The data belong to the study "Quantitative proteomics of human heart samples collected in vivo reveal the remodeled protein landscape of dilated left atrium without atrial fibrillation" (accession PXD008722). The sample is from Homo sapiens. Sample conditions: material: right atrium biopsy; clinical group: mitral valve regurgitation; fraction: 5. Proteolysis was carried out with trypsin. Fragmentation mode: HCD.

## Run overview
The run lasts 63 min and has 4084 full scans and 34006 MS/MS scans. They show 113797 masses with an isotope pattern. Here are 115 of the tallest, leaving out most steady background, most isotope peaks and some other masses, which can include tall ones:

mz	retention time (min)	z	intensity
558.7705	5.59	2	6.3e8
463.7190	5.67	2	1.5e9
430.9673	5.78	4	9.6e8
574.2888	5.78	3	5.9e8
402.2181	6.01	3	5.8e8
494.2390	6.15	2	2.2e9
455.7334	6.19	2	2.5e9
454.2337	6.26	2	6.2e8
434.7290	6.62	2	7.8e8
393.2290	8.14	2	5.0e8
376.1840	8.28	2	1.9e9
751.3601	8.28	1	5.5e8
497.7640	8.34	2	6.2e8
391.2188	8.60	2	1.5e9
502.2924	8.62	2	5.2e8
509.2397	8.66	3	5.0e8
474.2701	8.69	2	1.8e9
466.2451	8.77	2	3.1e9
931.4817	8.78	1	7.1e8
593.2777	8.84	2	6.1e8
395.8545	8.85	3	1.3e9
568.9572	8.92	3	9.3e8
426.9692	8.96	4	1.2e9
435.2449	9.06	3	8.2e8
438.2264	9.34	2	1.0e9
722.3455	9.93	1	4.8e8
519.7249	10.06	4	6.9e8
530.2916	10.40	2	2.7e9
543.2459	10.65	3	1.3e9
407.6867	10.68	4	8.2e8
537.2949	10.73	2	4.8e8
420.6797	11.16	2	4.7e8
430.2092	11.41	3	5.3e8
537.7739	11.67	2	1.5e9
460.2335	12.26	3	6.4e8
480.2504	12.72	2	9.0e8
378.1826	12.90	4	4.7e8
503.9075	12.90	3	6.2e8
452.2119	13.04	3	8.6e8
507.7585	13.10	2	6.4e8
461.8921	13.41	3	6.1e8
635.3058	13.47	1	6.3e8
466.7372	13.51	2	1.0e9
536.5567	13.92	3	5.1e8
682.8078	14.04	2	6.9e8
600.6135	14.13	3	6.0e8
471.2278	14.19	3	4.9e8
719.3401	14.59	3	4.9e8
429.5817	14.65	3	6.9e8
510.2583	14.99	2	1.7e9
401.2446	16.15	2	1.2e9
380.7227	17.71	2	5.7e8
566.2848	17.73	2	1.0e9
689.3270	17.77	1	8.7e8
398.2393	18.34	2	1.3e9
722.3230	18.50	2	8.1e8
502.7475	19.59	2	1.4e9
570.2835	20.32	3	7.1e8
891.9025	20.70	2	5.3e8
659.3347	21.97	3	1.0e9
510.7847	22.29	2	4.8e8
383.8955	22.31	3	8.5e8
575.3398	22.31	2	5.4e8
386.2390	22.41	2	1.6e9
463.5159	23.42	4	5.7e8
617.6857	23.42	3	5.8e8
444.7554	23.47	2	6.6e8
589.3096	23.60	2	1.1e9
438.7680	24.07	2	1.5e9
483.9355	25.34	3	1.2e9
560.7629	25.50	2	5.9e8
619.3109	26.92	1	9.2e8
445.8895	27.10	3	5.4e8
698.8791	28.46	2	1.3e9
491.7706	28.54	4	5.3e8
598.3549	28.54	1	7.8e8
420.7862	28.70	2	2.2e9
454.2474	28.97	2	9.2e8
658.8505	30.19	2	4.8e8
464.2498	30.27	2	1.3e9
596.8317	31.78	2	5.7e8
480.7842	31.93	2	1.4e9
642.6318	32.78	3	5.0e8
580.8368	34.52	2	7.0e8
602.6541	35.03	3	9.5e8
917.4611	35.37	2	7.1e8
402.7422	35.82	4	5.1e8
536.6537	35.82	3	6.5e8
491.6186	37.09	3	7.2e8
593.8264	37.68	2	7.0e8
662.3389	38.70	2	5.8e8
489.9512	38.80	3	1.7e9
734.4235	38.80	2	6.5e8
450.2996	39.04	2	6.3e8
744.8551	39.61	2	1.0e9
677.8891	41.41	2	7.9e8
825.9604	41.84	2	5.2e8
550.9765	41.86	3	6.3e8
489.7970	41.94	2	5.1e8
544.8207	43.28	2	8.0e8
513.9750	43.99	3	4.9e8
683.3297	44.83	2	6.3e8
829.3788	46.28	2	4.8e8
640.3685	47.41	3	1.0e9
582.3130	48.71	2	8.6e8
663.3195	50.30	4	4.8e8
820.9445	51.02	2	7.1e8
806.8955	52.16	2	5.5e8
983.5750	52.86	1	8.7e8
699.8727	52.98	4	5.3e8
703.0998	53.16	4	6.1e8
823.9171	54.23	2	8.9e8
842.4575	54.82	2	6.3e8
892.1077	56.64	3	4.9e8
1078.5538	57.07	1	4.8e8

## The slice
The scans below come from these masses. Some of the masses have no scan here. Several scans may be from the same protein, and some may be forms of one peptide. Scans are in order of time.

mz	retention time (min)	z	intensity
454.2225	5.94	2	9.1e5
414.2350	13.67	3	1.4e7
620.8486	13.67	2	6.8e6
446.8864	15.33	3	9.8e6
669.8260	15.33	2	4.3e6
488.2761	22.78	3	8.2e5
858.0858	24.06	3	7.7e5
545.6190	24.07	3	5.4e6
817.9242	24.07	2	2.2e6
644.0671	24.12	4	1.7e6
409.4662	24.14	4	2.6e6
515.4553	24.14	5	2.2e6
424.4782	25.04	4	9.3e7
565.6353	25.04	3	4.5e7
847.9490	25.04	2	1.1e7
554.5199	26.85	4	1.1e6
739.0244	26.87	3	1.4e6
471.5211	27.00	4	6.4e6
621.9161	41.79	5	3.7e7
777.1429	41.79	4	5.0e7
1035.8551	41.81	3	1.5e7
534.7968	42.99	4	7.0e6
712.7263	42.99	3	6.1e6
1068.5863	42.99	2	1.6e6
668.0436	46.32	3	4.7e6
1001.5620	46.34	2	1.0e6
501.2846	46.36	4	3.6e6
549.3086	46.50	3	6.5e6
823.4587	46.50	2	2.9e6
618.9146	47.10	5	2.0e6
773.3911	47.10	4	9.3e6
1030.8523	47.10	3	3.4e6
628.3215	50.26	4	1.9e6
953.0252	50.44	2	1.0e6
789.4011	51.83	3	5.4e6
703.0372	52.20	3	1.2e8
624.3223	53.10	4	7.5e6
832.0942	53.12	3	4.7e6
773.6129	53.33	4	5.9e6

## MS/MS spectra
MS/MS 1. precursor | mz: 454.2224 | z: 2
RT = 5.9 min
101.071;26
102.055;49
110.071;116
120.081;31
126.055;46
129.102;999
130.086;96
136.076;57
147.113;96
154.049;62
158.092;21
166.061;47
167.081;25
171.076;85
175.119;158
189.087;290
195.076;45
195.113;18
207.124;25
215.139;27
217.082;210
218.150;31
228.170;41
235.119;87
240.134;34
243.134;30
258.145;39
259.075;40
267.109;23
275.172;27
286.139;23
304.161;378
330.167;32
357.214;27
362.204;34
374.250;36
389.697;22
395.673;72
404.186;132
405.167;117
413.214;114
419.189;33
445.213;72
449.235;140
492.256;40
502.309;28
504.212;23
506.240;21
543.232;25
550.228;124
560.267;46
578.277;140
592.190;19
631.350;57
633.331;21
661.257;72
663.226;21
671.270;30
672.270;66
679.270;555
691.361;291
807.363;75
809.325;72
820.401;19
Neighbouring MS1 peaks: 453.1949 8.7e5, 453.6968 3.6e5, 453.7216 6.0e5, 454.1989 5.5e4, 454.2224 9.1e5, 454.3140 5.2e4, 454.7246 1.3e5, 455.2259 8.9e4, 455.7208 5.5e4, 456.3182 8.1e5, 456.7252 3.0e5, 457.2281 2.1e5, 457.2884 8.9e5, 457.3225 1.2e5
Top candidate: SEIEHHR (0.95)
Source protein: UPF0606 protein KIAA1549 (KIAA1549, Q9HCM3)
Peak identities: immonium E 102.055 | immonium H 110.071 | y1-NH3 158.092 | y1 175.119 | a2 189.087 | b2 217.082 | b3 330.167 | precursor-H2O 2+ 445.213 | y3 449.235 | y4-H2O 560.267 | y4 578.277 | y5 691.361 | y6 820.401

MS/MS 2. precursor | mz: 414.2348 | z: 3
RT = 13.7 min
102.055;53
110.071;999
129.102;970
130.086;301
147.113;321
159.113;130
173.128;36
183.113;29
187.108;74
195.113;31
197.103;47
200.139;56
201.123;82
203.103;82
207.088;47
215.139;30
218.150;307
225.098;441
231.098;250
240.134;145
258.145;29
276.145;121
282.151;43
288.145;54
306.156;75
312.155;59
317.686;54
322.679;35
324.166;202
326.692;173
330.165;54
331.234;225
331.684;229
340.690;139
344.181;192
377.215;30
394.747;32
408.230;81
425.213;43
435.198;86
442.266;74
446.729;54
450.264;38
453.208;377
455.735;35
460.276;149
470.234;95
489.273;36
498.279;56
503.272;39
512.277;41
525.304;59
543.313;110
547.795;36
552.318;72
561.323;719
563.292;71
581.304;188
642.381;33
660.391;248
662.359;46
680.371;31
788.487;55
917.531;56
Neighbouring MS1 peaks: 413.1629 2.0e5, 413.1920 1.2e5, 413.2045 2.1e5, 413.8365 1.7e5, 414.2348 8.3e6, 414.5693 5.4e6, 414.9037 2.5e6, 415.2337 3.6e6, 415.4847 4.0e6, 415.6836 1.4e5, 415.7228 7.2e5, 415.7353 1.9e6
Top candidate: HSVEKVTELAK (0.99)
Source protein: Isoform 4 of Microtubule-associated protein 4 (MAP4, P27816-4)
Peak identities: immonium E 102.055 | immonium H 110.071 | y1-H2O 129.102 | y1-NH3 130.086 | y1 147.113 | internal-SV-CO 159.113 | internal-SV 187.108 | a2 197.103 | y2-H2O 200.139 | y2-NH3 201.123 | internal-TE-CO 203.103 | b2-H2O 207.088 | y2 218.150 | b2 225.098 | internal-TE 231.098 | internal-EK-H2O 240.134 | internal-EK 258.145 | b5-H2O 2+ 282.151 | b3-H2O 306.156 | internal-VTE-H2O 312.155 | b3 324.166 | internal-VTE 330.165 | y3 331.234 | b6-H2O 2+ 331.684 | b6 2+ 340.690 | internal-TEL 344.181 | y7 2+ 394.747 | precursor-H2O 3+ 408.230 | a4 425.213 | b4-H2O 435.198 | y4-H2O 442.266 | b8-H2O 2+ 446.729 | y8-H2O 2+ 450.264 | b4 453.208 | b8 2+ 455.735 | y4 460.276 | b9-H2O 2+ 503.272 | b9 2+ 512.277 | y5-H2O 543.313 | b10 2+ 547.795 | y10 2+ 552.318 | y5 561.323 | b5-H2O 563.292 | b5 581.304 | y6-H2O 642.381 | y6 660.391 | b6-H2O 662.359 | b6 680.371 | y7 788.487 | y8 917.531

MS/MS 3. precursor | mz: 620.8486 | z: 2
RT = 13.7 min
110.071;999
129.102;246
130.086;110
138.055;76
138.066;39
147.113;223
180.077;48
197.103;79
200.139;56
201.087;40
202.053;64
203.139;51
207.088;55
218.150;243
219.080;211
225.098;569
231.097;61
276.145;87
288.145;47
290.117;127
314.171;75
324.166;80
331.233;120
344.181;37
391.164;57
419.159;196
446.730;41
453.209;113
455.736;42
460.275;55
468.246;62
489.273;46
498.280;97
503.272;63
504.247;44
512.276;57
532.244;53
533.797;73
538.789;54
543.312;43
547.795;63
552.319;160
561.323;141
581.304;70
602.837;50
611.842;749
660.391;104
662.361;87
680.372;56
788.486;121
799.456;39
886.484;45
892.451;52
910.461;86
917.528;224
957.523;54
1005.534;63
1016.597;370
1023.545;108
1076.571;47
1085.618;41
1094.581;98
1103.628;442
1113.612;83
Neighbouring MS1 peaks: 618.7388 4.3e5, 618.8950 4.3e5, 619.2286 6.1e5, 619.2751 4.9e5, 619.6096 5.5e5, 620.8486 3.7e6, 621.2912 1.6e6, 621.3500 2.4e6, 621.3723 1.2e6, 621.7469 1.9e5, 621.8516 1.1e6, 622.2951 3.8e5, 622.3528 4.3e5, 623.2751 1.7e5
The same neutral mass as scan 2, at another charge and at about the same time. The peaks in common include scan 2's y2, y3, y4, y5, y6, y7, y8 and y10 2+.
Top candidate: HSVEKVTELAK (0.99)
Source protein: Isoform 4 of Microtubule-associated protein 4 (MAP4, P27816-4)
Peak identities: immonium H 110.071 | y1-H2O 129.102 | y1-NH3 130.086 | y1 147.113 | a2 197.103 | y2-H2O 200.139 | b2-H2O 207.088 | y2 218.150 | b2 225.098 | internal-TE 231.097 | internal-ELA 314.171 | b3 324.166 | y3 331.233 | internal-TEL 344.181 | b8-H2O 2+ 446.730 | b4 453.209 | b8 2+ 455.736 | y4 460.275 | b9-H2O 2+ 503.272 | b9 2+ 512.276 | b10-H2O 2+ 538.789 | y5-H2O 543.312 | b10 2+ 547.795 | y10 2+ 552.319 | y5 561.323 | b5 581.304 | precursor-H2O 2+ 611.842 | y6 660.391 | b6-H2O 662.361 | b6 680.372 | y7 788.486 | b8-H2O 892.451 | b8 910.461 | y8 917.528 | b9-H2O 1005.534 | y9 1016.597 | b9 1023.545 | b10-H2O 1076.571 | y10-H2O 1085.618 | b10 1094.581 | y10 1103.628

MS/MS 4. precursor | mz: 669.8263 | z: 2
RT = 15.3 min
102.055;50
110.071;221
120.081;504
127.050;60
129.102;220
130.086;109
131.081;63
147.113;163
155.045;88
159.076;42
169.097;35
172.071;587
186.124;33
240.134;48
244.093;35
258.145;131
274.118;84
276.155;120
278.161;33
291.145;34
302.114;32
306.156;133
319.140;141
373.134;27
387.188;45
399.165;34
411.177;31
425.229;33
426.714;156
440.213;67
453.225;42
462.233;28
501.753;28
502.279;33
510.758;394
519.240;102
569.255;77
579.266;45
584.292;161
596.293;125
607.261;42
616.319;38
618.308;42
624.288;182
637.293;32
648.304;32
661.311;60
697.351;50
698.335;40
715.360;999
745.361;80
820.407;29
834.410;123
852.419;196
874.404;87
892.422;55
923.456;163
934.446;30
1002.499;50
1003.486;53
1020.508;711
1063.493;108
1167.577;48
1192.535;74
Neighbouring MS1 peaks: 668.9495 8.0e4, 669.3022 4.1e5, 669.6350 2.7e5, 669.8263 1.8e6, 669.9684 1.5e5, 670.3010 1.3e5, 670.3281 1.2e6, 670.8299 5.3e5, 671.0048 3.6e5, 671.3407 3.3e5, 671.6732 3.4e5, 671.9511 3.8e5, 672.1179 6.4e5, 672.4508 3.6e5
Top candidate: GNFPAHPVNEEK (0.99)
Source protein: Isoform 4 of Microtubule-associated protein 4 (MAP4, P27816-4)
Peak identities: immonium E 102.055 | immonium H 110.071 | immonium F 120.081 | y1-H2O 129.102 | y1-NH3 130.086 | y1 147.113 | b2-NH3 155.045 | internal-PA 169.097 | b2 172.071 | internal-NE 244.093 | y2-H2O 258.145 | y2 276.155 | a3 291.145 | b3-NH3 302.114 | internal-PAH 306.156 | b3 319.140 | internal-NEE 373.134 | y3-H2O 387.188 | b4-NH3 399.165 | y7 2+ 426.714 | internal-PVNE 440.213 | y8-H2O 2+ 453.225 | y8 2+ 462.233 | y9-H2O 2+ 501.753 | internal-PAHPV 502.279 | y9 2+ 510.758 | y4 519.240 | internal-PVNEE 569.255 | y10 2+ 584.292 | a6 596.293 | b6-NH3 607.261 | internal-PAHPVN 616.319 | y5 618.308 | b6 624.288 | precursor-NH3 2+ 661.311 | y6-H2O 697.351 | y6-NH3 698.335 | y6 715.360 | b8 820.407 | y7-H2O 834.410 | y7 852.419 | y8 923.456 | b9 934.446 | y9-H2O 1002.499 | y9-NH3 1003.486 | y9 1020.508 | b10 1063.493 | y10 1167.577 | b11 1192.535

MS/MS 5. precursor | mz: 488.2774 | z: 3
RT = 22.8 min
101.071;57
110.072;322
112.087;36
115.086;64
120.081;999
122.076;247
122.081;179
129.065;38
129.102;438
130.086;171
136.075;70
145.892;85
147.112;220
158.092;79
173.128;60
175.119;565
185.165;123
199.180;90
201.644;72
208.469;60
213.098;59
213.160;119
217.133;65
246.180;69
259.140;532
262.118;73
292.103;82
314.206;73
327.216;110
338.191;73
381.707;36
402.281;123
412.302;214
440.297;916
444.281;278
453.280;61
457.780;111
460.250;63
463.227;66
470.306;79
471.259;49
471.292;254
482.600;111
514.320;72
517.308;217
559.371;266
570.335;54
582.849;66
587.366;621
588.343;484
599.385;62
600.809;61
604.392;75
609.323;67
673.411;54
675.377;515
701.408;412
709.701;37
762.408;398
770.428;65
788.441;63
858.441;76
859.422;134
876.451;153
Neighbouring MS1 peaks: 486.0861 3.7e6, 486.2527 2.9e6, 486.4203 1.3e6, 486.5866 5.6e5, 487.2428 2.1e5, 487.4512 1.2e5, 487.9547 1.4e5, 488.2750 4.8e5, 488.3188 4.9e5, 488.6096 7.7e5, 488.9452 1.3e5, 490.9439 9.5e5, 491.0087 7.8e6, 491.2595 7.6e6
Top candidate: RIGLFNSSADRVK (0.99)
Source protein: Glycogen [starch] synthase, muscle (GYS1, P13807)
Peak identities: immonium R-NH3 112.087 | immonium F 120.081 | y1-H2O 129.102 | y1-NH3 130.086 | y1 147.112 | y3 2+ 201.644 | y2 246.180 | internal-FN 262.118 | b3 327.216 | y6 2+ 338.191 | y7 2+ 381.707 | y3 402.281 | a4 412.302 | b4 440.297 | precursor-NH3 3+ 482.600 | y4 517.308 | a5 559.371 | b5-NH3 570.335 | b5 587.366 | y5 588.343 | b11-NH3 2+ 600.809 | b11 2+ 609.323 | a6 673.411 | y6 675.377 | b6 701.408 | y7 762.408 | b7-H2O 770.428 | b7 788.441 | b8-NH3 858.441 | y8-NH3 859.422 | y8 876.451

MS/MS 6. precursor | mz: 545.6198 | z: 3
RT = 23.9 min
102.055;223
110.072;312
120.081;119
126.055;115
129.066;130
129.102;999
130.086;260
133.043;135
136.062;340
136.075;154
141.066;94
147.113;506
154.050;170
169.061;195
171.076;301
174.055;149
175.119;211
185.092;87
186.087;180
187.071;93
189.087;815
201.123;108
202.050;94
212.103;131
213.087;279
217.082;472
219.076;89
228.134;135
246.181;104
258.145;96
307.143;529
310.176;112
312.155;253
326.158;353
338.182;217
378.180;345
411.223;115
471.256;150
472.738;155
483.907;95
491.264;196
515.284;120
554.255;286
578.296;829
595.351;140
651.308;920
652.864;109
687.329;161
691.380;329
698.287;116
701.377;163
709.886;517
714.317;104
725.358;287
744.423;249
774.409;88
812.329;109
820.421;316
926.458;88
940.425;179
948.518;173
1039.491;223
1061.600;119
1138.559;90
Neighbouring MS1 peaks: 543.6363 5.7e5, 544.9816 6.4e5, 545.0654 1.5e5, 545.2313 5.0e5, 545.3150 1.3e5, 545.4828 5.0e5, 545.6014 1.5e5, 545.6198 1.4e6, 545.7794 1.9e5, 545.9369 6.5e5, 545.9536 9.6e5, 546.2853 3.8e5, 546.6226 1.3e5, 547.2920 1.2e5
Top candidate: SENDKLKEISLAC(cam)K (0.99)
Source protein: Isoform 4 of Microtubule-associated protein 4 (MAP4, P27816-4)
Peak identities: immonium E 102.055 | y1-H2O 129.102 | y1-NH3 130.086 | immonium C(cam) 133.043 | y1 147.113 | a2 189.087 | internal-IS 201.123 | b2 217.082 | internal-KE 258.145 | y2 307.143 | y3 378.180 | internal-NDKL 471.256 | b8 2+ 472.738 | y4 491.264 | y5 578.296 | y10 2+ 595.351 | y11 2+ 652.864 | b6 687.329 | y6 691.380 | y12-NH3 2+ 701.377 | y12 2+ 709.886 | y13 2+ 774.409 | y7 820.421 | b8-H2O 926.458 | y8 948.518 | y9 1061.600

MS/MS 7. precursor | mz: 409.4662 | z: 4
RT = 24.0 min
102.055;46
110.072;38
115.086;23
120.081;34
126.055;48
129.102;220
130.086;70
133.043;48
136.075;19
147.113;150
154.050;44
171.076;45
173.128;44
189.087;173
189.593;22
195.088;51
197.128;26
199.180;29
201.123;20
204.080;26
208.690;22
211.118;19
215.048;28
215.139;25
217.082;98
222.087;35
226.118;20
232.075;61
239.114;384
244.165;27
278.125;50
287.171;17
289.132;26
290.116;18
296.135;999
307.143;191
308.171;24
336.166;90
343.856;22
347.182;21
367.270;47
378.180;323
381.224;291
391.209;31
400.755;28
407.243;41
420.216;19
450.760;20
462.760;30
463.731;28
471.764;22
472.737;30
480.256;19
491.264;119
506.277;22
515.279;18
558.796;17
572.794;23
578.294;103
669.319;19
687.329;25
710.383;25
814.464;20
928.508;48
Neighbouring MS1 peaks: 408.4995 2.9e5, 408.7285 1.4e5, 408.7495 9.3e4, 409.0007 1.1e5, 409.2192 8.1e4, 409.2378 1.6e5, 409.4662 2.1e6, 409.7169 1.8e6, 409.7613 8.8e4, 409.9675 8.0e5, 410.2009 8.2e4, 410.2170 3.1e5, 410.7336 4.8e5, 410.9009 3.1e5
The same neutral mass as scan 6, in a different charge state and at about the same time. Recurring here: scan 6's b2, b6, b8 2+, y1, y2, y3, y4 and y5.
Top candidate: SENDKLKEISLAC(cam)K (0.99)
Source protein: Isoform 4 of Microtubule-associated protein 4 (MAP4, P27816-4)
Peak identities: immonium E 102.055 | y1-H2O 129.102 | y1-NH3 130.086 | immonium C(cam) 133.043 | y1 147.113 | a2 189.087 | y3 2+ 189.593 | b2 217.082 | y2-H2O 289.132 | y2-NH3 290.116 | y2 307.143 | y3 378.180 | b8-H2O 2+ 463.731 | b8 2+ 472.737 | y4 491.264 | b10 2+ 572.794 | y5 578.294 | b6-H2O 669.319 | b6 687.329

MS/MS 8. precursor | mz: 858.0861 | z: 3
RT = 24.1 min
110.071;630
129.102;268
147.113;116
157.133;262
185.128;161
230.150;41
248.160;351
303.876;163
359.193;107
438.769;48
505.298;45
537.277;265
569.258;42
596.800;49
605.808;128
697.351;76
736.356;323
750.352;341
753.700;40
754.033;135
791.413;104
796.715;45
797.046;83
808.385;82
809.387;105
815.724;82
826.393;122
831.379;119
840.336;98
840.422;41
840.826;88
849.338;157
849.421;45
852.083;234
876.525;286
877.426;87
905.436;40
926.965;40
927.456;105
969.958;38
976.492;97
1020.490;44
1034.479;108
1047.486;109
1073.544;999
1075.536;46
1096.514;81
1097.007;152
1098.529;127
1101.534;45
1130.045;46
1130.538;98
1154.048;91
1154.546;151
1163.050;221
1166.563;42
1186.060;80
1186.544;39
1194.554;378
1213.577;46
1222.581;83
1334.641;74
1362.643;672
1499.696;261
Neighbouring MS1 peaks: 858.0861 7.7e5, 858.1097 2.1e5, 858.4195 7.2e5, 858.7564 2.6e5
Top candidate: ALEGYADRGNFPAHPVNEEKETK (0.99)
Source protein: Isoform 4 of Microtubule-associated protein 4 (MAP4, P27816-4)
Peak identities: immonium H 110.071 | y1-H2O 129.102 | y1 147.113 | a2 157.133 | b2 185.128 | y2-H2O 230.150 | y2 248.160 | y3-H2O 359.193 | y4 505.298 | y9 2+ 537.277 | internal-PVNEE 569.258 | y10-H2O 2+ 596.800 | y10 2+ 605.808 | internal-PVNEEK 697.351 | b14 2+ 750.352 | y20 3+ 753.700 | y21 3+ 796.715 | y21 3+ isotope 797.046 | precursor-H2O 3+ 852.083 | y7 877.426 | b17 2+ 905.436 | y16 2+ 926.965 | b18 2+ 969.958 | y8 976.492 | b19 2+ 1034.479 | b10 1047.486 | y9 1073.544 | b20 2+ 1098.529 | y19 2+ 1101.534 | y20 2+ 1130.045 | y20 2+ isotope 1130.538 | b21-H2O 2+ 1154.048 | b21-NH3 2+ 1154.546 | b21 2+ 1163.050 | a11 1166.563 | y21-NH3 2+ 1186.060 | b11 1194.554 | b22 2+ 1213.577 | a13 1334.641 | b13 1362.643 | b14 1499.696

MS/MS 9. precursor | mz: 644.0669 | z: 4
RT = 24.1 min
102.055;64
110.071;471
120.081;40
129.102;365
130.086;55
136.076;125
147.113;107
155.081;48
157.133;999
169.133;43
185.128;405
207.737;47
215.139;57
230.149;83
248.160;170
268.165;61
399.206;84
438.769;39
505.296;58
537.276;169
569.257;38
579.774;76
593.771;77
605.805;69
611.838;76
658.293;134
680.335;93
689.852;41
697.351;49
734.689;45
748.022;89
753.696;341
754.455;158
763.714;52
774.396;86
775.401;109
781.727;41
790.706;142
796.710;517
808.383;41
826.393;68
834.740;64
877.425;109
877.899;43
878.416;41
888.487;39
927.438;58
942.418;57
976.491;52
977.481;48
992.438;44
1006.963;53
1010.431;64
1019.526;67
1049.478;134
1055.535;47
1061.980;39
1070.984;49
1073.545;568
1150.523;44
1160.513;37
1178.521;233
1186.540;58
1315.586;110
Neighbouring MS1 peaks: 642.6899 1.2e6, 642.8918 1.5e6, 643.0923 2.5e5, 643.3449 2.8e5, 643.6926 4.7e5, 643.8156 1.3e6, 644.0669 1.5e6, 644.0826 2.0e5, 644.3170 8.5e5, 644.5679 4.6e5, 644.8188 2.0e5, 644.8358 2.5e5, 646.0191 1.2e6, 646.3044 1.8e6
Top candidate: ALEGYADRGNFPAHPVNEEKETK picked at isotope +1 (0.98)
Source protein: Isoform 4 of Microtubule-associated protein 4 (MAP4, P27816-4)
Peak identities: immonium E 102.055 | immonium H 110.071 | immonium F 120.081 | y1-H2O 129.102 | y1-NH3 130.086 | immonium Y 136.076 | y1 147.113 | a2 157.133 | b2 185.128 | y2-H2O 230.149 | y2 248.160 | y4 505.296 | y9 2+ 537.276 | internal-PVNEE 569.257 | y10 2+ 605.805 | y18 3+ 680.335 | y12 2+ 689.852 | internal-PVNEEK 697.351 | y19 3+ 734.689 | y20 3+ 753.696 | y21 3+ 796.710 | y7 877.425 | y8 976.491 | y9-H2O 1055.535 | y9 1073.545

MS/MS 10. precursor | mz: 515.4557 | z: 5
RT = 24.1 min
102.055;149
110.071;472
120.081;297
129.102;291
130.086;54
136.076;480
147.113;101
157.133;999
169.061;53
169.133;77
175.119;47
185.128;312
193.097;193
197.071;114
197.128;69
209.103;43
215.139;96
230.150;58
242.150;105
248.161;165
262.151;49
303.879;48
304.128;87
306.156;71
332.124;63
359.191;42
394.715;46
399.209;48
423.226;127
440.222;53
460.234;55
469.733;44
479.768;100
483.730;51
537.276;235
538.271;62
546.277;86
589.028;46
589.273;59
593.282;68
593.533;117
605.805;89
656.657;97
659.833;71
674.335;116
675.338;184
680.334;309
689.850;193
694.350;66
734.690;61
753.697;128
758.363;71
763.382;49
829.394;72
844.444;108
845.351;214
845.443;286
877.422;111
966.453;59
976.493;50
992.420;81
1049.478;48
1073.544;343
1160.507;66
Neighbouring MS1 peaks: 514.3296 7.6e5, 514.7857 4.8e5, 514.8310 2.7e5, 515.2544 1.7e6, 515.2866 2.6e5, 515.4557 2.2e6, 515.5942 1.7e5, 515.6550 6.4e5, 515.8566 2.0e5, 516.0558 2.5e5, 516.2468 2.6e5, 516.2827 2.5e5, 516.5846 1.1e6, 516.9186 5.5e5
Top candidate: ALEGYADRGNFPAHPVNEEKETK picked at isotope +1 (0.99)
Source protein: Isoform 4 of Microtubule-associated protein 4 (MAP4, P27816-4)
Peak identities: immonium E 102.055 | immonium H 110.071 | immonium F 120.081 | y1-H2O 129.102 | y1-NH3 130.086 | immonium Y 136.076 | y1 147.113 | a2 157.133 | internal-PV-CO 169.133 | b2 185.128 | internal-PV 197.128 | internal-AH 209.103 | y2-H2O 230.150 | y2 248.161 | internal-PAH 306.156 | y3-H2O 359.191 | y12 3+ 460.234 | y9 2+ 537.276 | y10 2+ 605.805 | y17 3+ 656.657 | y18 3+ 680.334 | y12 2+ 689.850 | y19 3+ 734.690 | y20 3+ 753.697 | y6 763.382 | y7 877.422 | y8 976.493 | y9 1073.544

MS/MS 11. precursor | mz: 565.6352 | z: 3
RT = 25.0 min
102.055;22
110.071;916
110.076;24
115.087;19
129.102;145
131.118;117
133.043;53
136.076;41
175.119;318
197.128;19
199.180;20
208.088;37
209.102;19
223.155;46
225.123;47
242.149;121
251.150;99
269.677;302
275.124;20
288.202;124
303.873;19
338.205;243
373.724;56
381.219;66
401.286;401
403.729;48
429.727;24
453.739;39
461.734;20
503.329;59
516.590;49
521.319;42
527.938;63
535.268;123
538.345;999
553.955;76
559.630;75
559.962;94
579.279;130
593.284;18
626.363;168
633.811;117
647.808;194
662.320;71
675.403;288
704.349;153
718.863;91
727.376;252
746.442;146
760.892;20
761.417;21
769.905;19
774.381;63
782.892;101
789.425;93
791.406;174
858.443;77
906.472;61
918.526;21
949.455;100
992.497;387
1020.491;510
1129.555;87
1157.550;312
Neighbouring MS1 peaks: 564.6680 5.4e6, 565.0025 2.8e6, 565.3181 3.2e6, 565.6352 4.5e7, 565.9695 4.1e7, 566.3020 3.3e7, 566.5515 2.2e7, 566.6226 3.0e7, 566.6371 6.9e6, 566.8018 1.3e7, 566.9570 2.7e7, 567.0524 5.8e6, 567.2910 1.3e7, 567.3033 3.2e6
Top candidate: LQLRDYC(cam)AHHLIR (0.99)
Source protein: NADH dehydrogenase [ubiquinone] 1 beta subcomplex subunit 7 (NDUFB7, P17568)
Peak identities: immonium H 110.071 | immonium C(cam) 133.043 | immonium Y 136.076 | y1 175.119 | internal-AH 209.102 | internal-HL-CO 223.155 | b2-NH3 225.123 | b2 242.149 | internal-HL 251.150 | y4 2+ 269.677 | internal-HH 275.124 | y2 288.202 | y5 2+ 338.205 | y6 2+ 373.724 | y3 401.286 | y7 2+ 453.739 | y4-NH3 521.319 | y12 3+ 527.938 | y8 2+ 535.268 | y4 538.345 | precursor-H2O 3+ 559.630 | precursor-NH3 3+ 559.962 | b9 2+ 579.279 | b5 626.363 | b10 2+ 647.808 | y10-NH3 2+ 662.320 | y5 675.403 | b11 2+ 704.349 | y11-NH3 2+ 718.863 | y11 2+ 727.376 | y6 746.442 | b12 2+ 760.892 | y12-NH3 2+ 782.892 | b6 789.425 | y12 2+ 791.406 | y7 906.472 | b7 949.455 | a8 992.497 | b8 1020.491 | a9 1129.555 | b9 1157.550

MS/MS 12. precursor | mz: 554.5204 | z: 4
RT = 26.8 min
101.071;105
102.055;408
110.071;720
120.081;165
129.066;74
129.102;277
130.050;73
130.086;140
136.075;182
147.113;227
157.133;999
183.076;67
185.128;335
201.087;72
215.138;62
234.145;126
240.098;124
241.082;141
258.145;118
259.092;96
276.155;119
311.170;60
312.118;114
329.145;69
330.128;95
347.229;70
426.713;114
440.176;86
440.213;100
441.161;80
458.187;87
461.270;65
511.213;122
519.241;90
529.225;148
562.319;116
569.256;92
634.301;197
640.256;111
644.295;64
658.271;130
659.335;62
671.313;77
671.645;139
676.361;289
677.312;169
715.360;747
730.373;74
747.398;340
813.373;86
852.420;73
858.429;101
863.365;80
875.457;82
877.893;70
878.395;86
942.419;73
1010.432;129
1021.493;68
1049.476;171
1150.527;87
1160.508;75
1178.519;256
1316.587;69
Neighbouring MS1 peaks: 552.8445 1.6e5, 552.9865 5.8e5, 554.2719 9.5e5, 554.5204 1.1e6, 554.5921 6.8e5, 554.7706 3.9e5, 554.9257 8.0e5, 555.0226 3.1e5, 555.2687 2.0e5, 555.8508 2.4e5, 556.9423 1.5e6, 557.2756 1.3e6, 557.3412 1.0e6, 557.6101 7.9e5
Top candidate: ALEGYADRGNFPAHPVNEEK picked at isotope +1 (0.90)
Source protein: Isoform 4 of Microtubule-associated protein 4 (MAP4, P27816-4)
Peak identities: immonium E 102.055 | immonium H 110.071 | immonium F 120.081 | y1-H2O 129.102 | y1-NH3 130.086 | immonium Y 136.075 | y1 147.113 | a2 157.133 | b2 185.128 | internal-EE-H2O 241.082 | y2-H2O 258.145 | internal-EE 259.092 | y2 276.155 | internal-PVN 311.170 | y7 2+ 426.713 | internal-PVNE 440.213 | y4 519.241 | internal-PVNEE 569.256 | y17 3+ 634.301 | y18 3+ 677.312 | y6 715.360 | y7 852.420

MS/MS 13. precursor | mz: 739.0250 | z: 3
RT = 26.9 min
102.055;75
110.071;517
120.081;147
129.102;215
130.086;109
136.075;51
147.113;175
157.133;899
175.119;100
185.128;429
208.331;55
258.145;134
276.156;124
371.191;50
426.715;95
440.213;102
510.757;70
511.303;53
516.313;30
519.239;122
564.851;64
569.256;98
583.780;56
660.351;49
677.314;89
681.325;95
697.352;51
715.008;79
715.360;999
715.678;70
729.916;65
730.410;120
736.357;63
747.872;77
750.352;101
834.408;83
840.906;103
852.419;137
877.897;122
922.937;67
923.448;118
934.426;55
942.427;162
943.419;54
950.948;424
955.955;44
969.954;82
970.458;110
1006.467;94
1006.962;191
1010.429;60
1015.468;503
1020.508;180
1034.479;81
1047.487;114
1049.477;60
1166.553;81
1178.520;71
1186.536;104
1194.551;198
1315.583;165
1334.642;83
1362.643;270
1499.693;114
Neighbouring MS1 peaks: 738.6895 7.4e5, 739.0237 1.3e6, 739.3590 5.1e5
Top candidate: ALEGYADRGNFPAHPVNEEK picked at isotope +1 (0.99)
Source protein: Isoform 4 of Microtubule-associated protein 4 (MAP4, P27816-4)
Peak identities: immonium E 102.055 | immonium H 110.071 | immonium F 120.081 | y1-H2O 129.102 | y1-NH3 130.086 | immonium Y 136.075 | y1 147.113 | a2 157.133 | b2 185.128 | y2-H2O 258.145 | y2 276.156 | b4 371.191 | y7 2+ 426.715 | internal-PVNE 440.213 | y9 2+ 510.757 | y4 519.239 | internal-PVNEE 569.256 | y18 3+ 677.314 | y6-H2O 697.352 | y19 3+ 715.008 | y6 715.360 | y13 2+ 747.872 | b14 2+ 750.352 | y7-H2O 834.408 | y15 2+ 840.906 | y7 852.419 | y8 923.448 | y17-NH3 2+ 942.427 | y17 2+ 950.948 | b18 2+ 969.954 | b18 2+ isotope 970.458 | y18-H2O 2+ 1006.467 | y18-NH3 2+ 1006.962 | y18 2+ 1015.468 | y9 1020.508 | b19 2+ 1034.479 | b10 1047.487 | a11 1166.553 | b11 1194.551 | a13 1334.642 | b13 1362.643 | b14 1499.693

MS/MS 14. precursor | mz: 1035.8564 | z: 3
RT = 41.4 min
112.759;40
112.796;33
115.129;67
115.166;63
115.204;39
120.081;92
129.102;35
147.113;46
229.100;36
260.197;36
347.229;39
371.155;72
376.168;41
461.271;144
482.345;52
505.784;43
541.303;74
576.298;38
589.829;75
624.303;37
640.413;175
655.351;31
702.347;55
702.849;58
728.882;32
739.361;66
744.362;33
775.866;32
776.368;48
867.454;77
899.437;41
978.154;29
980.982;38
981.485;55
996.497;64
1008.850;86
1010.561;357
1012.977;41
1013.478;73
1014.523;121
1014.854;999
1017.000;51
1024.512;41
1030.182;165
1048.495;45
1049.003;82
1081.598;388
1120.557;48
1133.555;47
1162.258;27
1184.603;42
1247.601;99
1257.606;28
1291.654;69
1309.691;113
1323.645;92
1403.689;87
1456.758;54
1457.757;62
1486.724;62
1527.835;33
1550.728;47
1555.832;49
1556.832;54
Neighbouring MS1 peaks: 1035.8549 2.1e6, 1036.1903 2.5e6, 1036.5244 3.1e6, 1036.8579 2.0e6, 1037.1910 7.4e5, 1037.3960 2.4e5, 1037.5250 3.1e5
Top candidate: RVIISAPSADAPMFVM(ox)GVNHEKYDNSLK (0.99)
Source protein: Glyceraldehyde-3-phosphate dehydrogenase (GAPDH, P04406)
Peak identities: b2-NH3 2+ 120.081 | y1-H2O 129.102 | y1 147.113 | internal-PM 229.100 | y2 260.197 | y3 347.229 | internal-PSAD 371.155 | internal-PMF 376.168 | y4 461.271 | b4 482.345 | b10 2+ 505.784 | b11 2+ 541.303 | y5 576.298 | b12 2+ 589.829 | y10 2+ 624.303 | b6 640.413 | b13 2+ 655.351 | y12 2+ 702.347 | y12 2+ isotope 702.849 | b14 2+ 728.882 | y6 739.361 | y13 2+ 775.866 | y13 2+ isotope 776.368 | y7 867.454 | y17-CH4SO 2+ 980.982 | y17-CH4SO 2+ isotope 981.485 | y8 996.497 | b10 1010.561 | y17 2+ 1012.977 | y17 2+ isotope 1013.478 | precursor-CH4SO 3+ 1014.523 | precursor-NH3 3+ 1030.182 | y18 2+ 1048.495 | y18 2+ isotope 1049.003 | b11 1081.598 | y9 1133.555 | y10 1247.601 | b13 1309.691 | y12 1403.689 | b14 1456.758 | b14 isotope 1457.757 | y13-CH4SO 1486.724 | a15 1527.835 | y13 1550.728 | b15 1555.832 | b15 isotope 1556.832

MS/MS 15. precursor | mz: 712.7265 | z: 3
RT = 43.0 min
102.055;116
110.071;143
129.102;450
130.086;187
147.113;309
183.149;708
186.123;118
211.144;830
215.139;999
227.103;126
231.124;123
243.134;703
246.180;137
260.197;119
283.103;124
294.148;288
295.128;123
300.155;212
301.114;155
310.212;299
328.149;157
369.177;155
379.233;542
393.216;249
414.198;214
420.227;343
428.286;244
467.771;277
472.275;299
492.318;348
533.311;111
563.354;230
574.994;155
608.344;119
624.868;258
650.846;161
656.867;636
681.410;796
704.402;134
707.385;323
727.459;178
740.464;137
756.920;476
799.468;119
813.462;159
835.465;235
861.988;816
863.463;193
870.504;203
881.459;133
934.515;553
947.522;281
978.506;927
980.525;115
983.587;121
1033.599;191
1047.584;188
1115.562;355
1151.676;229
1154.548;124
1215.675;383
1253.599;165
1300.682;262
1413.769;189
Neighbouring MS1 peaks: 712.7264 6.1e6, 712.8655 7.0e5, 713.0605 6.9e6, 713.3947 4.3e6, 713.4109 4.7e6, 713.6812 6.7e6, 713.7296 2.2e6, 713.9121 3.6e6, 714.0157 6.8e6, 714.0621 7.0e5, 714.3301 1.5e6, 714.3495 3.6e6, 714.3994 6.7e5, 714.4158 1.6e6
Top candidate: LEGNPIVLGKHPNSFIC(cam)LK (0.99)
Source protein: Mimecan (OGN, P20774)
Peak identities: immonium E 102.055 | immonium H 110.071 | y1-H2O 129.102 | y1-NH3 130.086 | y1 147.113 | a2 215.139 | b2 243.134 | y2 260.197 | internal-EGN-H2O 283.103 | b3 300.155 | internal-EGN 301.114 | internal-PIV 310.212 | b4 414.198 | y3 420.227 | y4 533.311 | y11 2+ 650.846 | y12 2+ 707.385 | y13 2+ 756.920 | y14 2+ 813.462 | y15 2+ 861.988 | y7 881.459 | y17 2+ 947.522 | y8 978.506 | y9 1115.562 | y11 1300.682 | y12 1413.769

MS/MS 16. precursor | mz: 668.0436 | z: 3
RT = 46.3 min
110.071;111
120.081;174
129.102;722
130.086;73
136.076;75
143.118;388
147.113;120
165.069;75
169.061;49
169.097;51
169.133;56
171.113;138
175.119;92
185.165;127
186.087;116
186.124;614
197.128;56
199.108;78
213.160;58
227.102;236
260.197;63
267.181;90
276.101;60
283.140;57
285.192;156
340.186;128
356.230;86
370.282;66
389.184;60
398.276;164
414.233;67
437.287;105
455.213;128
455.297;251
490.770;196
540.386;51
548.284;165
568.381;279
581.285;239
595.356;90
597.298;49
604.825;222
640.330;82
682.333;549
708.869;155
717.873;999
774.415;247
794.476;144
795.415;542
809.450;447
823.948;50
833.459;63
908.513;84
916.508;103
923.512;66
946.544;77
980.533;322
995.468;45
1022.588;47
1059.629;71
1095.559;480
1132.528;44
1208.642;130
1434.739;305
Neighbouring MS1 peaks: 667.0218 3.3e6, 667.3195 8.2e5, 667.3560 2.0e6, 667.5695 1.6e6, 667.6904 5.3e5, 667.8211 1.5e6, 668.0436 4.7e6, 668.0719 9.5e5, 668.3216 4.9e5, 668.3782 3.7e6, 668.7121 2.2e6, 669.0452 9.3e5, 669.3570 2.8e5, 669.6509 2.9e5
Top candidate: AVGKVIPELN(deam)GKLTGMAFR (0.99)
Source protein: Glyceraldehyde-3-phosphate dehydrogenase (GAPDH, P04406)
Peak identities: immonium F 120.081 | a2 143.118 | b2 171.113 | y1 175.119 | internal-VI-CO 185.165 | internal-GK 186.124 | internal-PE-CO 199.108 | internal-VI 213.160 | internal-PE 227.102 | internal-VGK 285.192 | internal-IPE 340.186 | b4 356.230 | internal-GKVI 398.276 | internal-LN(deam)GK 414.233 | b5-H2O 437.287 | internal-PELN(deam) 455.213 | b5 455.297 | y9 2+ 490.770 | a6 540.386 | y10 2+ 548.284 | b6 568.381 | y5 581.285 | b12-H2O 2+ 595.356 | y11 2+ 604.825 | internal-PELN(deam)GK 640.330 | y6 682.333 | y13-H2O 2+ 708.869 | y13 2+ 717.873 | y14 2+ 774.415 | b8 794.476 | y7 795.415 | y15 2+ 823.948 | y17 2+ 916.508 | y8 923.512 | y9 980.533 | b10 1022.588 | y10 1095.559 | y11 1208.642 | y13 1434.739

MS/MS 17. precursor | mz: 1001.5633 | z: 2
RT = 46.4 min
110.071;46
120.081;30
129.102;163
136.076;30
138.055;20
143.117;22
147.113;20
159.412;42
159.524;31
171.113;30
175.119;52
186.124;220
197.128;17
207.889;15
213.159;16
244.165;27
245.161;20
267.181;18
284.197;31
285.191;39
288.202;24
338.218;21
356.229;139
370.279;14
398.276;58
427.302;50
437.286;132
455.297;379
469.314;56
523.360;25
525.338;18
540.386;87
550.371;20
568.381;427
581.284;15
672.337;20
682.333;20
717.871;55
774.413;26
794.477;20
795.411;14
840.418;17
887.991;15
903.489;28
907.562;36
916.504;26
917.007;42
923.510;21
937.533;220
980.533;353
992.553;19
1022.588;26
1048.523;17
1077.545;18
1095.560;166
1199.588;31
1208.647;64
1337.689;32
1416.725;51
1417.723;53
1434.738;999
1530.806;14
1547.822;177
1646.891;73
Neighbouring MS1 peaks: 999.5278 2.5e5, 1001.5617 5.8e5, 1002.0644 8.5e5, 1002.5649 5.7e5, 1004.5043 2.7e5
Same neutral mass as scan 16, at another charge and at about the same time. The peaks in common include scan 16's y8, y9, y10, y11, y13, y13 2+, y14 2+ and y17 2+.
Top candidate: AVGKVIPELN(deam)GKLTGMAFR (0.99)
Source protein: Glyceraldehyde-3-phosphate dehydrogenase (GAPDH, P04406)
Peak identities: immonium F 120.081 | a2 143.117 | b2 171.113 | y1 175.119 | internal-GK 186.124 | internal-VI 213.159 | internal-VGK 285.191 | b4-H2O 338.218 | b4 356.229 | internal-GKVI 398.276 | a5 427.302 | b5-H2O 437.286 | b5 455.297 | a6 540.386 | b6-H2O 550.371 | b6 568.381 | y5 581.284 | y6 682.333 | y13 2+ 717.871 | y14 2+ 774.413 | b8 794.477 | y7 795.411 | y16 2+ 887.991 | b9 907.562 | y17 2+ 916.504 | y17 2+ isotope 917.007 | y8 923.510 | y9 980.533 | precursor-H2O 2+ 992.553 | b10 1022.588 | y10-H2O 1077.545 | y10 1095.560 | y11 1208.647 | y12 1337.689 | y13-H2O 1416.725 | y13-NH3 1417.723 | y13 1434.738 | y14-NH3 1530.806 | y14 1547.822 | y15 1646.891

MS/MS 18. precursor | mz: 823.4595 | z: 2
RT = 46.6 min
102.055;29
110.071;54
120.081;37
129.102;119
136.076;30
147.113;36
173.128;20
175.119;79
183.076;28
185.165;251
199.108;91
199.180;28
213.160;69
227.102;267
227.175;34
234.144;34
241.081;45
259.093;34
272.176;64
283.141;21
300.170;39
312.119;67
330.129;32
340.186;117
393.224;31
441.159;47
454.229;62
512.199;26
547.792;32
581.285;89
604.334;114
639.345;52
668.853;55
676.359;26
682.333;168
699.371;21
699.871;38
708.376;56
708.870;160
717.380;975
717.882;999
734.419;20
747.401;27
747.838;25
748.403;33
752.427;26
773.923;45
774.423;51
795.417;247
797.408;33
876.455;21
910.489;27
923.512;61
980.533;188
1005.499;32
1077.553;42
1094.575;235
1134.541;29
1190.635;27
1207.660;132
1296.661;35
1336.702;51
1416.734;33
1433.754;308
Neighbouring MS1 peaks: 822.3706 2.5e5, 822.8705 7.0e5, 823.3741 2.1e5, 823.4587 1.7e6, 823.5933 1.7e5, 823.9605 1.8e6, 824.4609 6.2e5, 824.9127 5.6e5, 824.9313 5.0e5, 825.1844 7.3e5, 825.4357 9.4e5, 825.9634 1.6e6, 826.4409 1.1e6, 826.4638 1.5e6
Against scan 16, this peptide measures about 356.20 Da lighter. Shared peaks include scan 16's y1, y5, y6, y7, y8 and y9.
Top candidate: VIPELNGKLTGMAFR (0.99)
Source protein: Glyceraldehyde-3-phosphate dehydrogenase (GAPDH, P04406)
Peak identities: immonium E 102.055 | immonium F 120.081 | y1 175.119 | a2 185.165 | internal-PE-CO 199.108 | b2 213.160 | internal-PE 227.102 | internal-IPE 340.186 | y3 393.224 | internal-PELN 454.229 | y10 2+ 547.792 | y5 581.285 | y11 2+ 604.334 | internal-PELNGK 639.345 | y12 2+ 668.853 | y6 682.333 | y13-H2O 2+ 708.376 | y13-NH3 2+ 708.870 | y13 2+ 717.380 | y13 2+ isotope 717.882 | y14 2+ 773.923 | y14 2+ isotope 774.423 | y7 795.417 | y8 923.512 | y9 980.533 | y10-NH3 1077.553 | y10 1094.575 | y11-NH3 1190.635 | y11 1207.660 | y12 1336.702 | y13-NH3 1416.734 | y13 1433.754

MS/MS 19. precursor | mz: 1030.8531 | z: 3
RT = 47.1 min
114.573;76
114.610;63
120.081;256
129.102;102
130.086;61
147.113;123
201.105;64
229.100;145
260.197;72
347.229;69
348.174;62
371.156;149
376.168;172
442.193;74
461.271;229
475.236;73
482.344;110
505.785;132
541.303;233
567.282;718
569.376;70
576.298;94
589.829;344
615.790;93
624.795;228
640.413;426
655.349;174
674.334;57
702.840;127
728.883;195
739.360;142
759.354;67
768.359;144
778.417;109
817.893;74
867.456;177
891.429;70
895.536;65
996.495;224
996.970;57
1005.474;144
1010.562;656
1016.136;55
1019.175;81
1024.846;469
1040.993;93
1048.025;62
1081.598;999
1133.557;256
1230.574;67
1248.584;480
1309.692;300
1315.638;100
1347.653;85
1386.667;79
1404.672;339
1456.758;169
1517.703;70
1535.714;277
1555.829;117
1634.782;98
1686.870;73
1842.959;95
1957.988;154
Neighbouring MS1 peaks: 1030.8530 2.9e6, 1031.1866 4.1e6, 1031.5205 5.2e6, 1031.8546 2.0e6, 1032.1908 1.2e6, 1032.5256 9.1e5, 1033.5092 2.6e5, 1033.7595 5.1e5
Compared with scan 14, the neutral mass is about 15.01 Da lighter. Shared peaks include scan 14's y2, y3, y4, y5, y6, y7, y8 and y9. Shifted by that mass, divided by the ion's charge: scan 14's y13 to 1535.714, y13 2+ to 768.359, y17 2+ to 1005.474, y18 2+ to 1040.993.
Top candidate: RVIISAPSADAPMFVMGVN(deam)HEKYDNSLK (0.99)
Source protein: Glyceraldehyde-3-phosphate dehydrogenase (GAPDH, P04406)
Peak identities: b2-NH3 2+ 120.081 | y1-H2O 129.102 | y1-NH3 130.086 | y1 147.113 | internal-PM-CO 201.105 | internal-PM 229.100 | y2 260.197 | y3 347.229 | internal-PSAD 371.156 | internal-PMF 376.168 | internal-PSADA 442.193 | y4 461.271 | internal-PMFV 475.236 | b4 482.344 | b10 2+ 505.785 | b11 2+ 541.303 | y9 2+ 567.282 | b5 569.376 | y5 576.298 | b12 2+ 589.829 | y10-H2O 2+ 615.790 | y10 2+ 624.795 | b6 640.413 | b13 2+ 655.349 | y11 2+ 674.334 | y12 2+ 702.840 | b14 2+ 728.883 | y6 739.360 | y13-H2O 2+ 759.354 | y13 2+ 768.359 | b15 2+ 778.417 | y14 2+ 817.893 | y7 867.456 | y15 2+ 891.429 | b9 895.536 | y8 996.495 | y17-NH3 2+ 996.970 | y17 2+ 1005.474 | b10 1010.562 | precursor-H2O 3+ 1024.846 | y18 2+ 1040.993 | b20 2+ 1048.025 | b11 1081.598 | y9 1133.557 | y10-H2O 1230.574 | y10 1248.584 | b13 1309.692 | b24 2+ 1315.638 | y11 1347.653 | y12-H2O 1386.667 | y12 1404.672 | b14 1456.758 | y13-H2O 1517.703 | y13 1535.714 | b15 1555.829 | y14 1634.782 | b16 1686.870 | b18 1842.959 | b19 1957.988

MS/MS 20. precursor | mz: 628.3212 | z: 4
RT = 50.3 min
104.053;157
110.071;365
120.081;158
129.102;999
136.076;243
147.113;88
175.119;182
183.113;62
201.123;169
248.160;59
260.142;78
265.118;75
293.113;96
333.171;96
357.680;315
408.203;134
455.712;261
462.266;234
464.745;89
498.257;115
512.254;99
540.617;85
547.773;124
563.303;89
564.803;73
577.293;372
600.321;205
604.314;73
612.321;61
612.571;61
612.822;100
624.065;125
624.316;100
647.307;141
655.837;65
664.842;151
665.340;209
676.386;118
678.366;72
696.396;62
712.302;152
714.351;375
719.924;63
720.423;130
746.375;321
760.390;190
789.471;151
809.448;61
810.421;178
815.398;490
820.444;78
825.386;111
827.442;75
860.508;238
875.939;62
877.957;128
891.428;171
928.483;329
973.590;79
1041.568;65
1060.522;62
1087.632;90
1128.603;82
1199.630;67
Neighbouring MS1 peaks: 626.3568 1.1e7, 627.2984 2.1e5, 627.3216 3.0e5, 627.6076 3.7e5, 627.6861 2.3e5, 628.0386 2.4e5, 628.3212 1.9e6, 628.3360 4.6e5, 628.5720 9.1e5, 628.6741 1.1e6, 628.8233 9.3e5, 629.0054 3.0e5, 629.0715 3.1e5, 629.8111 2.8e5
Top candidate: KM(ox)LEEIMKYEASILTHDSSIR (0.99)
Source protein: Fibrinogen gamma chain (FGG, P02679)
Peak identities: immonium M 104.053 | immonium H 110.071 | immonium Y 136.076 | y1 175.119 | internal-SI-H2O 183.113 | internal-SI 201.123 | internal-MK 260.142 | internal-YE-CO 265.118 | internal-YE 293.113 | y6 2+ 357.680 | y7 2+ 408.203 | y4 462.266 | y8 2+ 464.745 | y14 3+ 540.617 | y10 2+ 564.803 | y5 577.293 | y11 2+ 600.321 | precursor-CH4SO 4+ 612.321 | precursor-CH4SO 4+ isotope 612.571 | precursor-CH4SO 4+ 2nd isotope 612.822 | precursor-NH3 4+ 624.065 | precursor-NH3 4+ isotope 624.316 | b5 647.307 | y12-H2O 2+ 655.837 | y12 2+ 664.842 | y12 2+ isotope 665.340 | b6-CH4SO 696.396 | y6 714.351 | y13 2+ 746.375 | b6 760.390 | y14 2+ 810.421 | y7 815.398 | y15 2+ 875.939 | b7 891.428 | y8 928.483 | y9 1041.568 | y10 1128.603 | y11 1199.630

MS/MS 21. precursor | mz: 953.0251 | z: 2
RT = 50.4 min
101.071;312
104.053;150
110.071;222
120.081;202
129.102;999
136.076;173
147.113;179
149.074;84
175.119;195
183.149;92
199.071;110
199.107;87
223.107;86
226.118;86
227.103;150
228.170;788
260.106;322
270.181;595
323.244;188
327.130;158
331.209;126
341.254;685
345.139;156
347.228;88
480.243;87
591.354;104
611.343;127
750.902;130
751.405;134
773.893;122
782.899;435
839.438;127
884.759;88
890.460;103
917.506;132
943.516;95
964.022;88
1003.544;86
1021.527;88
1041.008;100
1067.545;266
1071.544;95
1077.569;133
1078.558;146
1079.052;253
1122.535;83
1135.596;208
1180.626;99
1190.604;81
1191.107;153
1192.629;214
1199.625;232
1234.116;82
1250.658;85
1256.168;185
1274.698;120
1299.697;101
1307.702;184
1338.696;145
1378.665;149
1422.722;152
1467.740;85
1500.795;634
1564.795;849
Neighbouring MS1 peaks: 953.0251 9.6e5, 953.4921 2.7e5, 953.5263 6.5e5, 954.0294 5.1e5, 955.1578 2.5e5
Top candidate: VKIPEGTILTM(ox)DMLTVK (0.95)
Source protein: N-acetylneuraminate-9-phosphate synthase (NANS, Q9NR45)
Peak identities: immonium M 104.053 | y1-H2O 129.102 | y1 147.113 | b2 228.170 | b3-H2O 323.244 | b3 341.254 | y3 347.228 | y5 591.354 | internal-PEGTIL 611.343 | y14-CH4SO 2+ 750.902 | y14-CH4SO 2+ isotope 751.405 | y14-H2O 2+ 773.893 | y14 2+ 782.899 | y15 2+ 839.438 | y8-CH4SO 890.460 | y9-CH4SO 1003.544 | y9 1067.545 | y10 1180.626 | y12-CH4SO 1274.698 | y12 1338.696 | y13 1467.740 | y14-CH4SO 1500.795 | y14 1564.795

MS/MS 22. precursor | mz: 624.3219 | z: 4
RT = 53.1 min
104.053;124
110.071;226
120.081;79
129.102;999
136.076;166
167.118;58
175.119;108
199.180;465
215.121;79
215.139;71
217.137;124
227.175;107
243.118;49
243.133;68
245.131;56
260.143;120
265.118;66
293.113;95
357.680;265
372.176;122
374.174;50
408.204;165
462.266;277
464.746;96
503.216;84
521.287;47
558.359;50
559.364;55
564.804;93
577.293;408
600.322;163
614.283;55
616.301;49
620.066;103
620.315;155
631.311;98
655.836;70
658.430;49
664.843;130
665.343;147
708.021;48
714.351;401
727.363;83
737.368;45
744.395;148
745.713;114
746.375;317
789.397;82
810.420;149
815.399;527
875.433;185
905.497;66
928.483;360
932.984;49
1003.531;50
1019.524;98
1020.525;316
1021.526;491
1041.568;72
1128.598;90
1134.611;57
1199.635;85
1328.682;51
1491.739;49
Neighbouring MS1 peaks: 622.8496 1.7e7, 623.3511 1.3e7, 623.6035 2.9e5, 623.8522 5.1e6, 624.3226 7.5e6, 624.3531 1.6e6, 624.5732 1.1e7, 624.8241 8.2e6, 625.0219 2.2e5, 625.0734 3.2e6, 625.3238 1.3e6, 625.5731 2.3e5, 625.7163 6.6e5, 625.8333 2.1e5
Relative to scan 20, the neutral mass is about 16.00 Da lighter. Recurring here: that scan's y9, y10, y10 2+, y11, y11 2+, y12 2+, y13 2+ and y14 2+. Moved by the same mass: scan 20's b5 to 631.311, b6 to 744.395, b7 to 875.433.
Top candidate: KMLEEIMKYEASILTHDSSIR (0.99)
Source protein: Fibrinogen gamma chain (FGG, P02679)
Peak identities: immonium M 104.053 | immonium H 110.071 | immonium Y 136.076 | y1 175.119 | internal-IL-CO 199.180 | internal-LT 215.139 | internal-ML-CO 217.137 | internal-IL 227.175 | b2-NH3 243.118 | internal-LE 243.133 | internal-ML 245.131 | b2 260.143 | internal-YE-CO 265.118 | internal-YE 293.113 | y6 2+ 357.680 | internal-LEE 372.176 | internal-MLE 374.174 | y7 2+ 408.204 | y4 462.266 | y8 2+ 464.746 | internal-MLEE 503.216 | y9 2+ 521.287 | y10 2+ 564.804 | y5 577.293 | y11 2+ 600.322 | b5-NH3 614.283 | precursor-NH3 4+ 620.066 | precursor-NH3 4+ isotope 620.315 | b5 631.311 | y12-H2O 2+ 655.836 | y12 2+ 664.843 | y12 2+ isotope 665.343 | y18 3+ 708.021 | y6 714.351 | y13-H2O 2+ 737.368 | b6 744.395 | y19 3+ 745.713 | y13 2+ 746.375 | y20 3+ 789.397 | y14 2+ 810.420 | y7 815.399 | b7 875.433 | y8 928.483 | b8 1003.531 | y9 1041.568 | y10 1128.598 | y11 1199.635 | y12 1328.682 | y13 1491.739

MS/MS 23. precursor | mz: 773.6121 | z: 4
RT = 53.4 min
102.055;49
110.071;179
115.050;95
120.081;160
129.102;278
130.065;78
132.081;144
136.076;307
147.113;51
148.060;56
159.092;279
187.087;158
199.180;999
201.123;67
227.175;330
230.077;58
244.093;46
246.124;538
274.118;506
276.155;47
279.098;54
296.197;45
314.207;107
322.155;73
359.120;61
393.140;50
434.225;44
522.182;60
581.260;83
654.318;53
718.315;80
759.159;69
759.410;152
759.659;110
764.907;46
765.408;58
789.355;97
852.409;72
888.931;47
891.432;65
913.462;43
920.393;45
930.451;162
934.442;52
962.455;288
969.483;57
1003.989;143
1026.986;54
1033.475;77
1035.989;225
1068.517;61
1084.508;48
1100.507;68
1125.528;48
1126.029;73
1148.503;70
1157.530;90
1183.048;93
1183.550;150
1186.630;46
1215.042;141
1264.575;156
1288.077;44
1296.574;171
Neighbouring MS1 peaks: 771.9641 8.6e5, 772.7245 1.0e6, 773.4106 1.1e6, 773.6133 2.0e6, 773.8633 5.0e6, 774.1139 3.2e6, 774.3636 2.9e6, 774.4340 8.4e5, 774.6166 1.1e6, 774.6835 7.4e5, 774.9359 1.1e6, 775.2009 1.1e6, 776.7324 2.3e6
Top candidate: LISWYDNEFGYSNRVVDLMAHM(ox)ASKE (0.99)
Source protein: Glyceraldehyde-3-phosphate dehydrogenase (GAPDH, P04406)
Peak identities: immonium E 102.055 | immonium H 110.071 | immonium F 120.081 | immonium Y 136.076 | y1 148.060 | immonium W 159.092 | a2 199.180 | internal-IS 201.123 | b2 227.175 | internal-DN 230.077 | internal-NE 244.093 | internal-SW-CO 246.124 | internal-SW 274.118 | y2 276.155 | internal-YD 279.098 | b3-H2O 296.197 | b3 314.207 | internal-DNE 359.120 | internal-YDN 393.140 | y4 434.225 | internal-YDNE 522.182 | y5 581.260 | y6-CH4SO 654.318 | y6 718.315 | y7 789.355 | y15 2+ 852.409 | y8 920.393 | y17-CH4SO 2+ 930.451 | y17 2+ 962.455 | y9-CH4SO 969.483 | y18-CH4SO 2+ 1003.989 | y18-H2O 2+ 1026.986 | y9 1033.475 | y18 2+ 1035.989 | y19-CH4SO 2+ 1068.517 | y10-CH4SO 1084.508 | y19 2+ 1100.507 | y20-CH4SO 2+ 1125.528 | y20-CH4SO 2+ isotope 1126.029 | y10 1148.503 | y20 2+ 1157.530 | y21-CH4SO 2+ 1183.048 | y21-CH4SO 2+ isotope 1183.550 | y21 2+ 1215.042 | y22-CH4SO 2+ 1264.575 | y22 2+ 1296.574

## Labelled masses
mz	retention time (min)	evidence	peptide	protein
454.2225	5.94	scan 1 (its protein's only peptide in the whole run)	SEIEHHR	KIAA1549 (rests on one peptide)
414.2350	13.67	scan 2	HSVEKVTELAK	MAP4
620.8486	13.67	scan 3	HSVEKVTELAK	MAP4
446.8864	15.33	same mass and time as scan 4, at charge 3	GNFPAHPVNEEK	MAP4
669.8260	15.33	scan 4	GNFPAHPVNEEK	MAP4
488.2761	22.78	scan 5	RIGLFNSSADRVK	GYS1
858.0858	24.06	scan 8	ALEGYADRGNFPAHPVNEEKETK	MAP4
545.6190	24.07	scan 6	SENDKLKEISLAC(cam)K	MAP4
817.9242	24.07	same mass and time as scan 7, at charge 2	SENDKLKEISLAC(cam)K	MAP4
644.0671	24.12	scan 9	ALEGYADRGNFPAHPVNEEKETK picked at isotope +1	MAP4
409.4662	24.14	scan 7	SENDKLKEISLAC(cam)K	MAP4
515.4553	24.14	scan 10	ALEGYADRGNFPAHPVNEEKETK picked at isotope +1	MAP4
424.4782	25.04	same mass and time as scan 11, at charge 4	LQLRDYC(cam)AHHLIR	NDUFB7
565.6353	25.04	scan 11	LQLRDYC(cam)AHHLIR	NDUFB7
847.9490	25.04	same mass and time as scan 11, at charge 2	LQLRDYC(cam)AHHLIR	NDUFB7
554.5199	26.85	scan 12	ALEGYADRGNFPAHPVNEEK picked at isotope +1	MAP4
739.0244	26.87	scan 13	ALEGYADRGNFPAHPVNEEK picked at isotope +1	MAP4
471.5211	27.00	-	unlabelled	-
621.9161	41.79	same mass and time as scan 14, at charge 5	RVIISAPSADAPMFVM(ox)GVNHEKYDNSLK	GAPDH
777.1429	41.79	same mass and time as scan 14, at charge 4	RVIISAPSADAPMFVM(ox)GVNHEKYDNSLK	GAPDH
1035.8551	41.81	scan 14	RVIISAPSADAPMFVM(ox)GVNHEKYDNSLK	GAPDH
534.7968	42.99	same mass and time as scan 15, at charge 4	LEGNPIVLGKHPNSFIC(cam)LK	OGN
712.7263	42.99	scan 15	LEGNPIVLGKHPNSFIC(cam)LK	OGN
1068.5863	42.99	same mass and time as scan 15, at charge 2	LEGNPIVLGKHPNSFIC(cam)LK	OGN
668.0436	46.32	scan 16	AVGKVIPELN(deam)GKLTGMAFR	GAPDH
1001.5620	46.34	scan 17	AVGKVIPELN(deam)GKLTGMAFR	GAPDH
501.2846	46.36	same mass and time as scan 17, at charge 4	AVGKVIPELN(deam)GKLTGMAFR	GAPDH
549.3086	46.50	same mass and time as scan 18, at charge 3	VIPELNGKLTGMAFR	GAPDH
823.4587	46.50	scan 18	VIPELNGKLTGMAFR	GAPDH
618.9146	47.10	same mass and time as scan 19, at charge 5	RVIISAPSADAPMFVMGVN(deam)HEKYDNSLK	GAPDH
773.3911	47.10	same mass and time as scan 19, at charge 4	RVIISAPSADAPMFVMGVN(deam)HEKYDNSLK	GAPDH
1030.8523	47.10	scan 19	RVIISAPSADAPMFVMGVN(deam)HEKYDNSLK	GAPDH
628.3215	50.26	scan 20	KM(ox)LEEIMKYEASILTHDSSIR	FGG
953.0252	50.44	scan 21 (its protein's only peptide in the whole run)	VKIPEGTILTM(ox)DMLTVK	NANS (rests on one peptide)
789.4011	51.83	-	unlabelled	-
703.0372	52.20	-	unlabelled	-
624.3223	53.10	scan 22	KMLEEIMKYEASILTHDSSIR	FGG
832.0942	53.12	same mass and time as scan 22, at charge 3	KMLEEIMKYEASILTHDSSIR	FGG
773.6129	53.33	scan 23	LISWYDNEFGYSNRVVDLMAHM(ox)ASKE	GAPDH

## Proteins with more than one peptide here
- Scans 2, 3, 4, 6, 7, 8, 9, 10, 12 and 13: 5 peptides of Isoform 4 of Microtubule-associated protein 4 (MAP4, P27816-4). These scans cover residues 169-179, 199-221 and 272-285 of its 872 residues.
- Scans 14, 16, 17, 18, 19 and 23: 4 peptides of Glyceraldehyde-3-phosphate dehydrogenase (GAPDH, P04406). These scans cover residues 118-145, 216-234 and 310-335 of its 335 residues.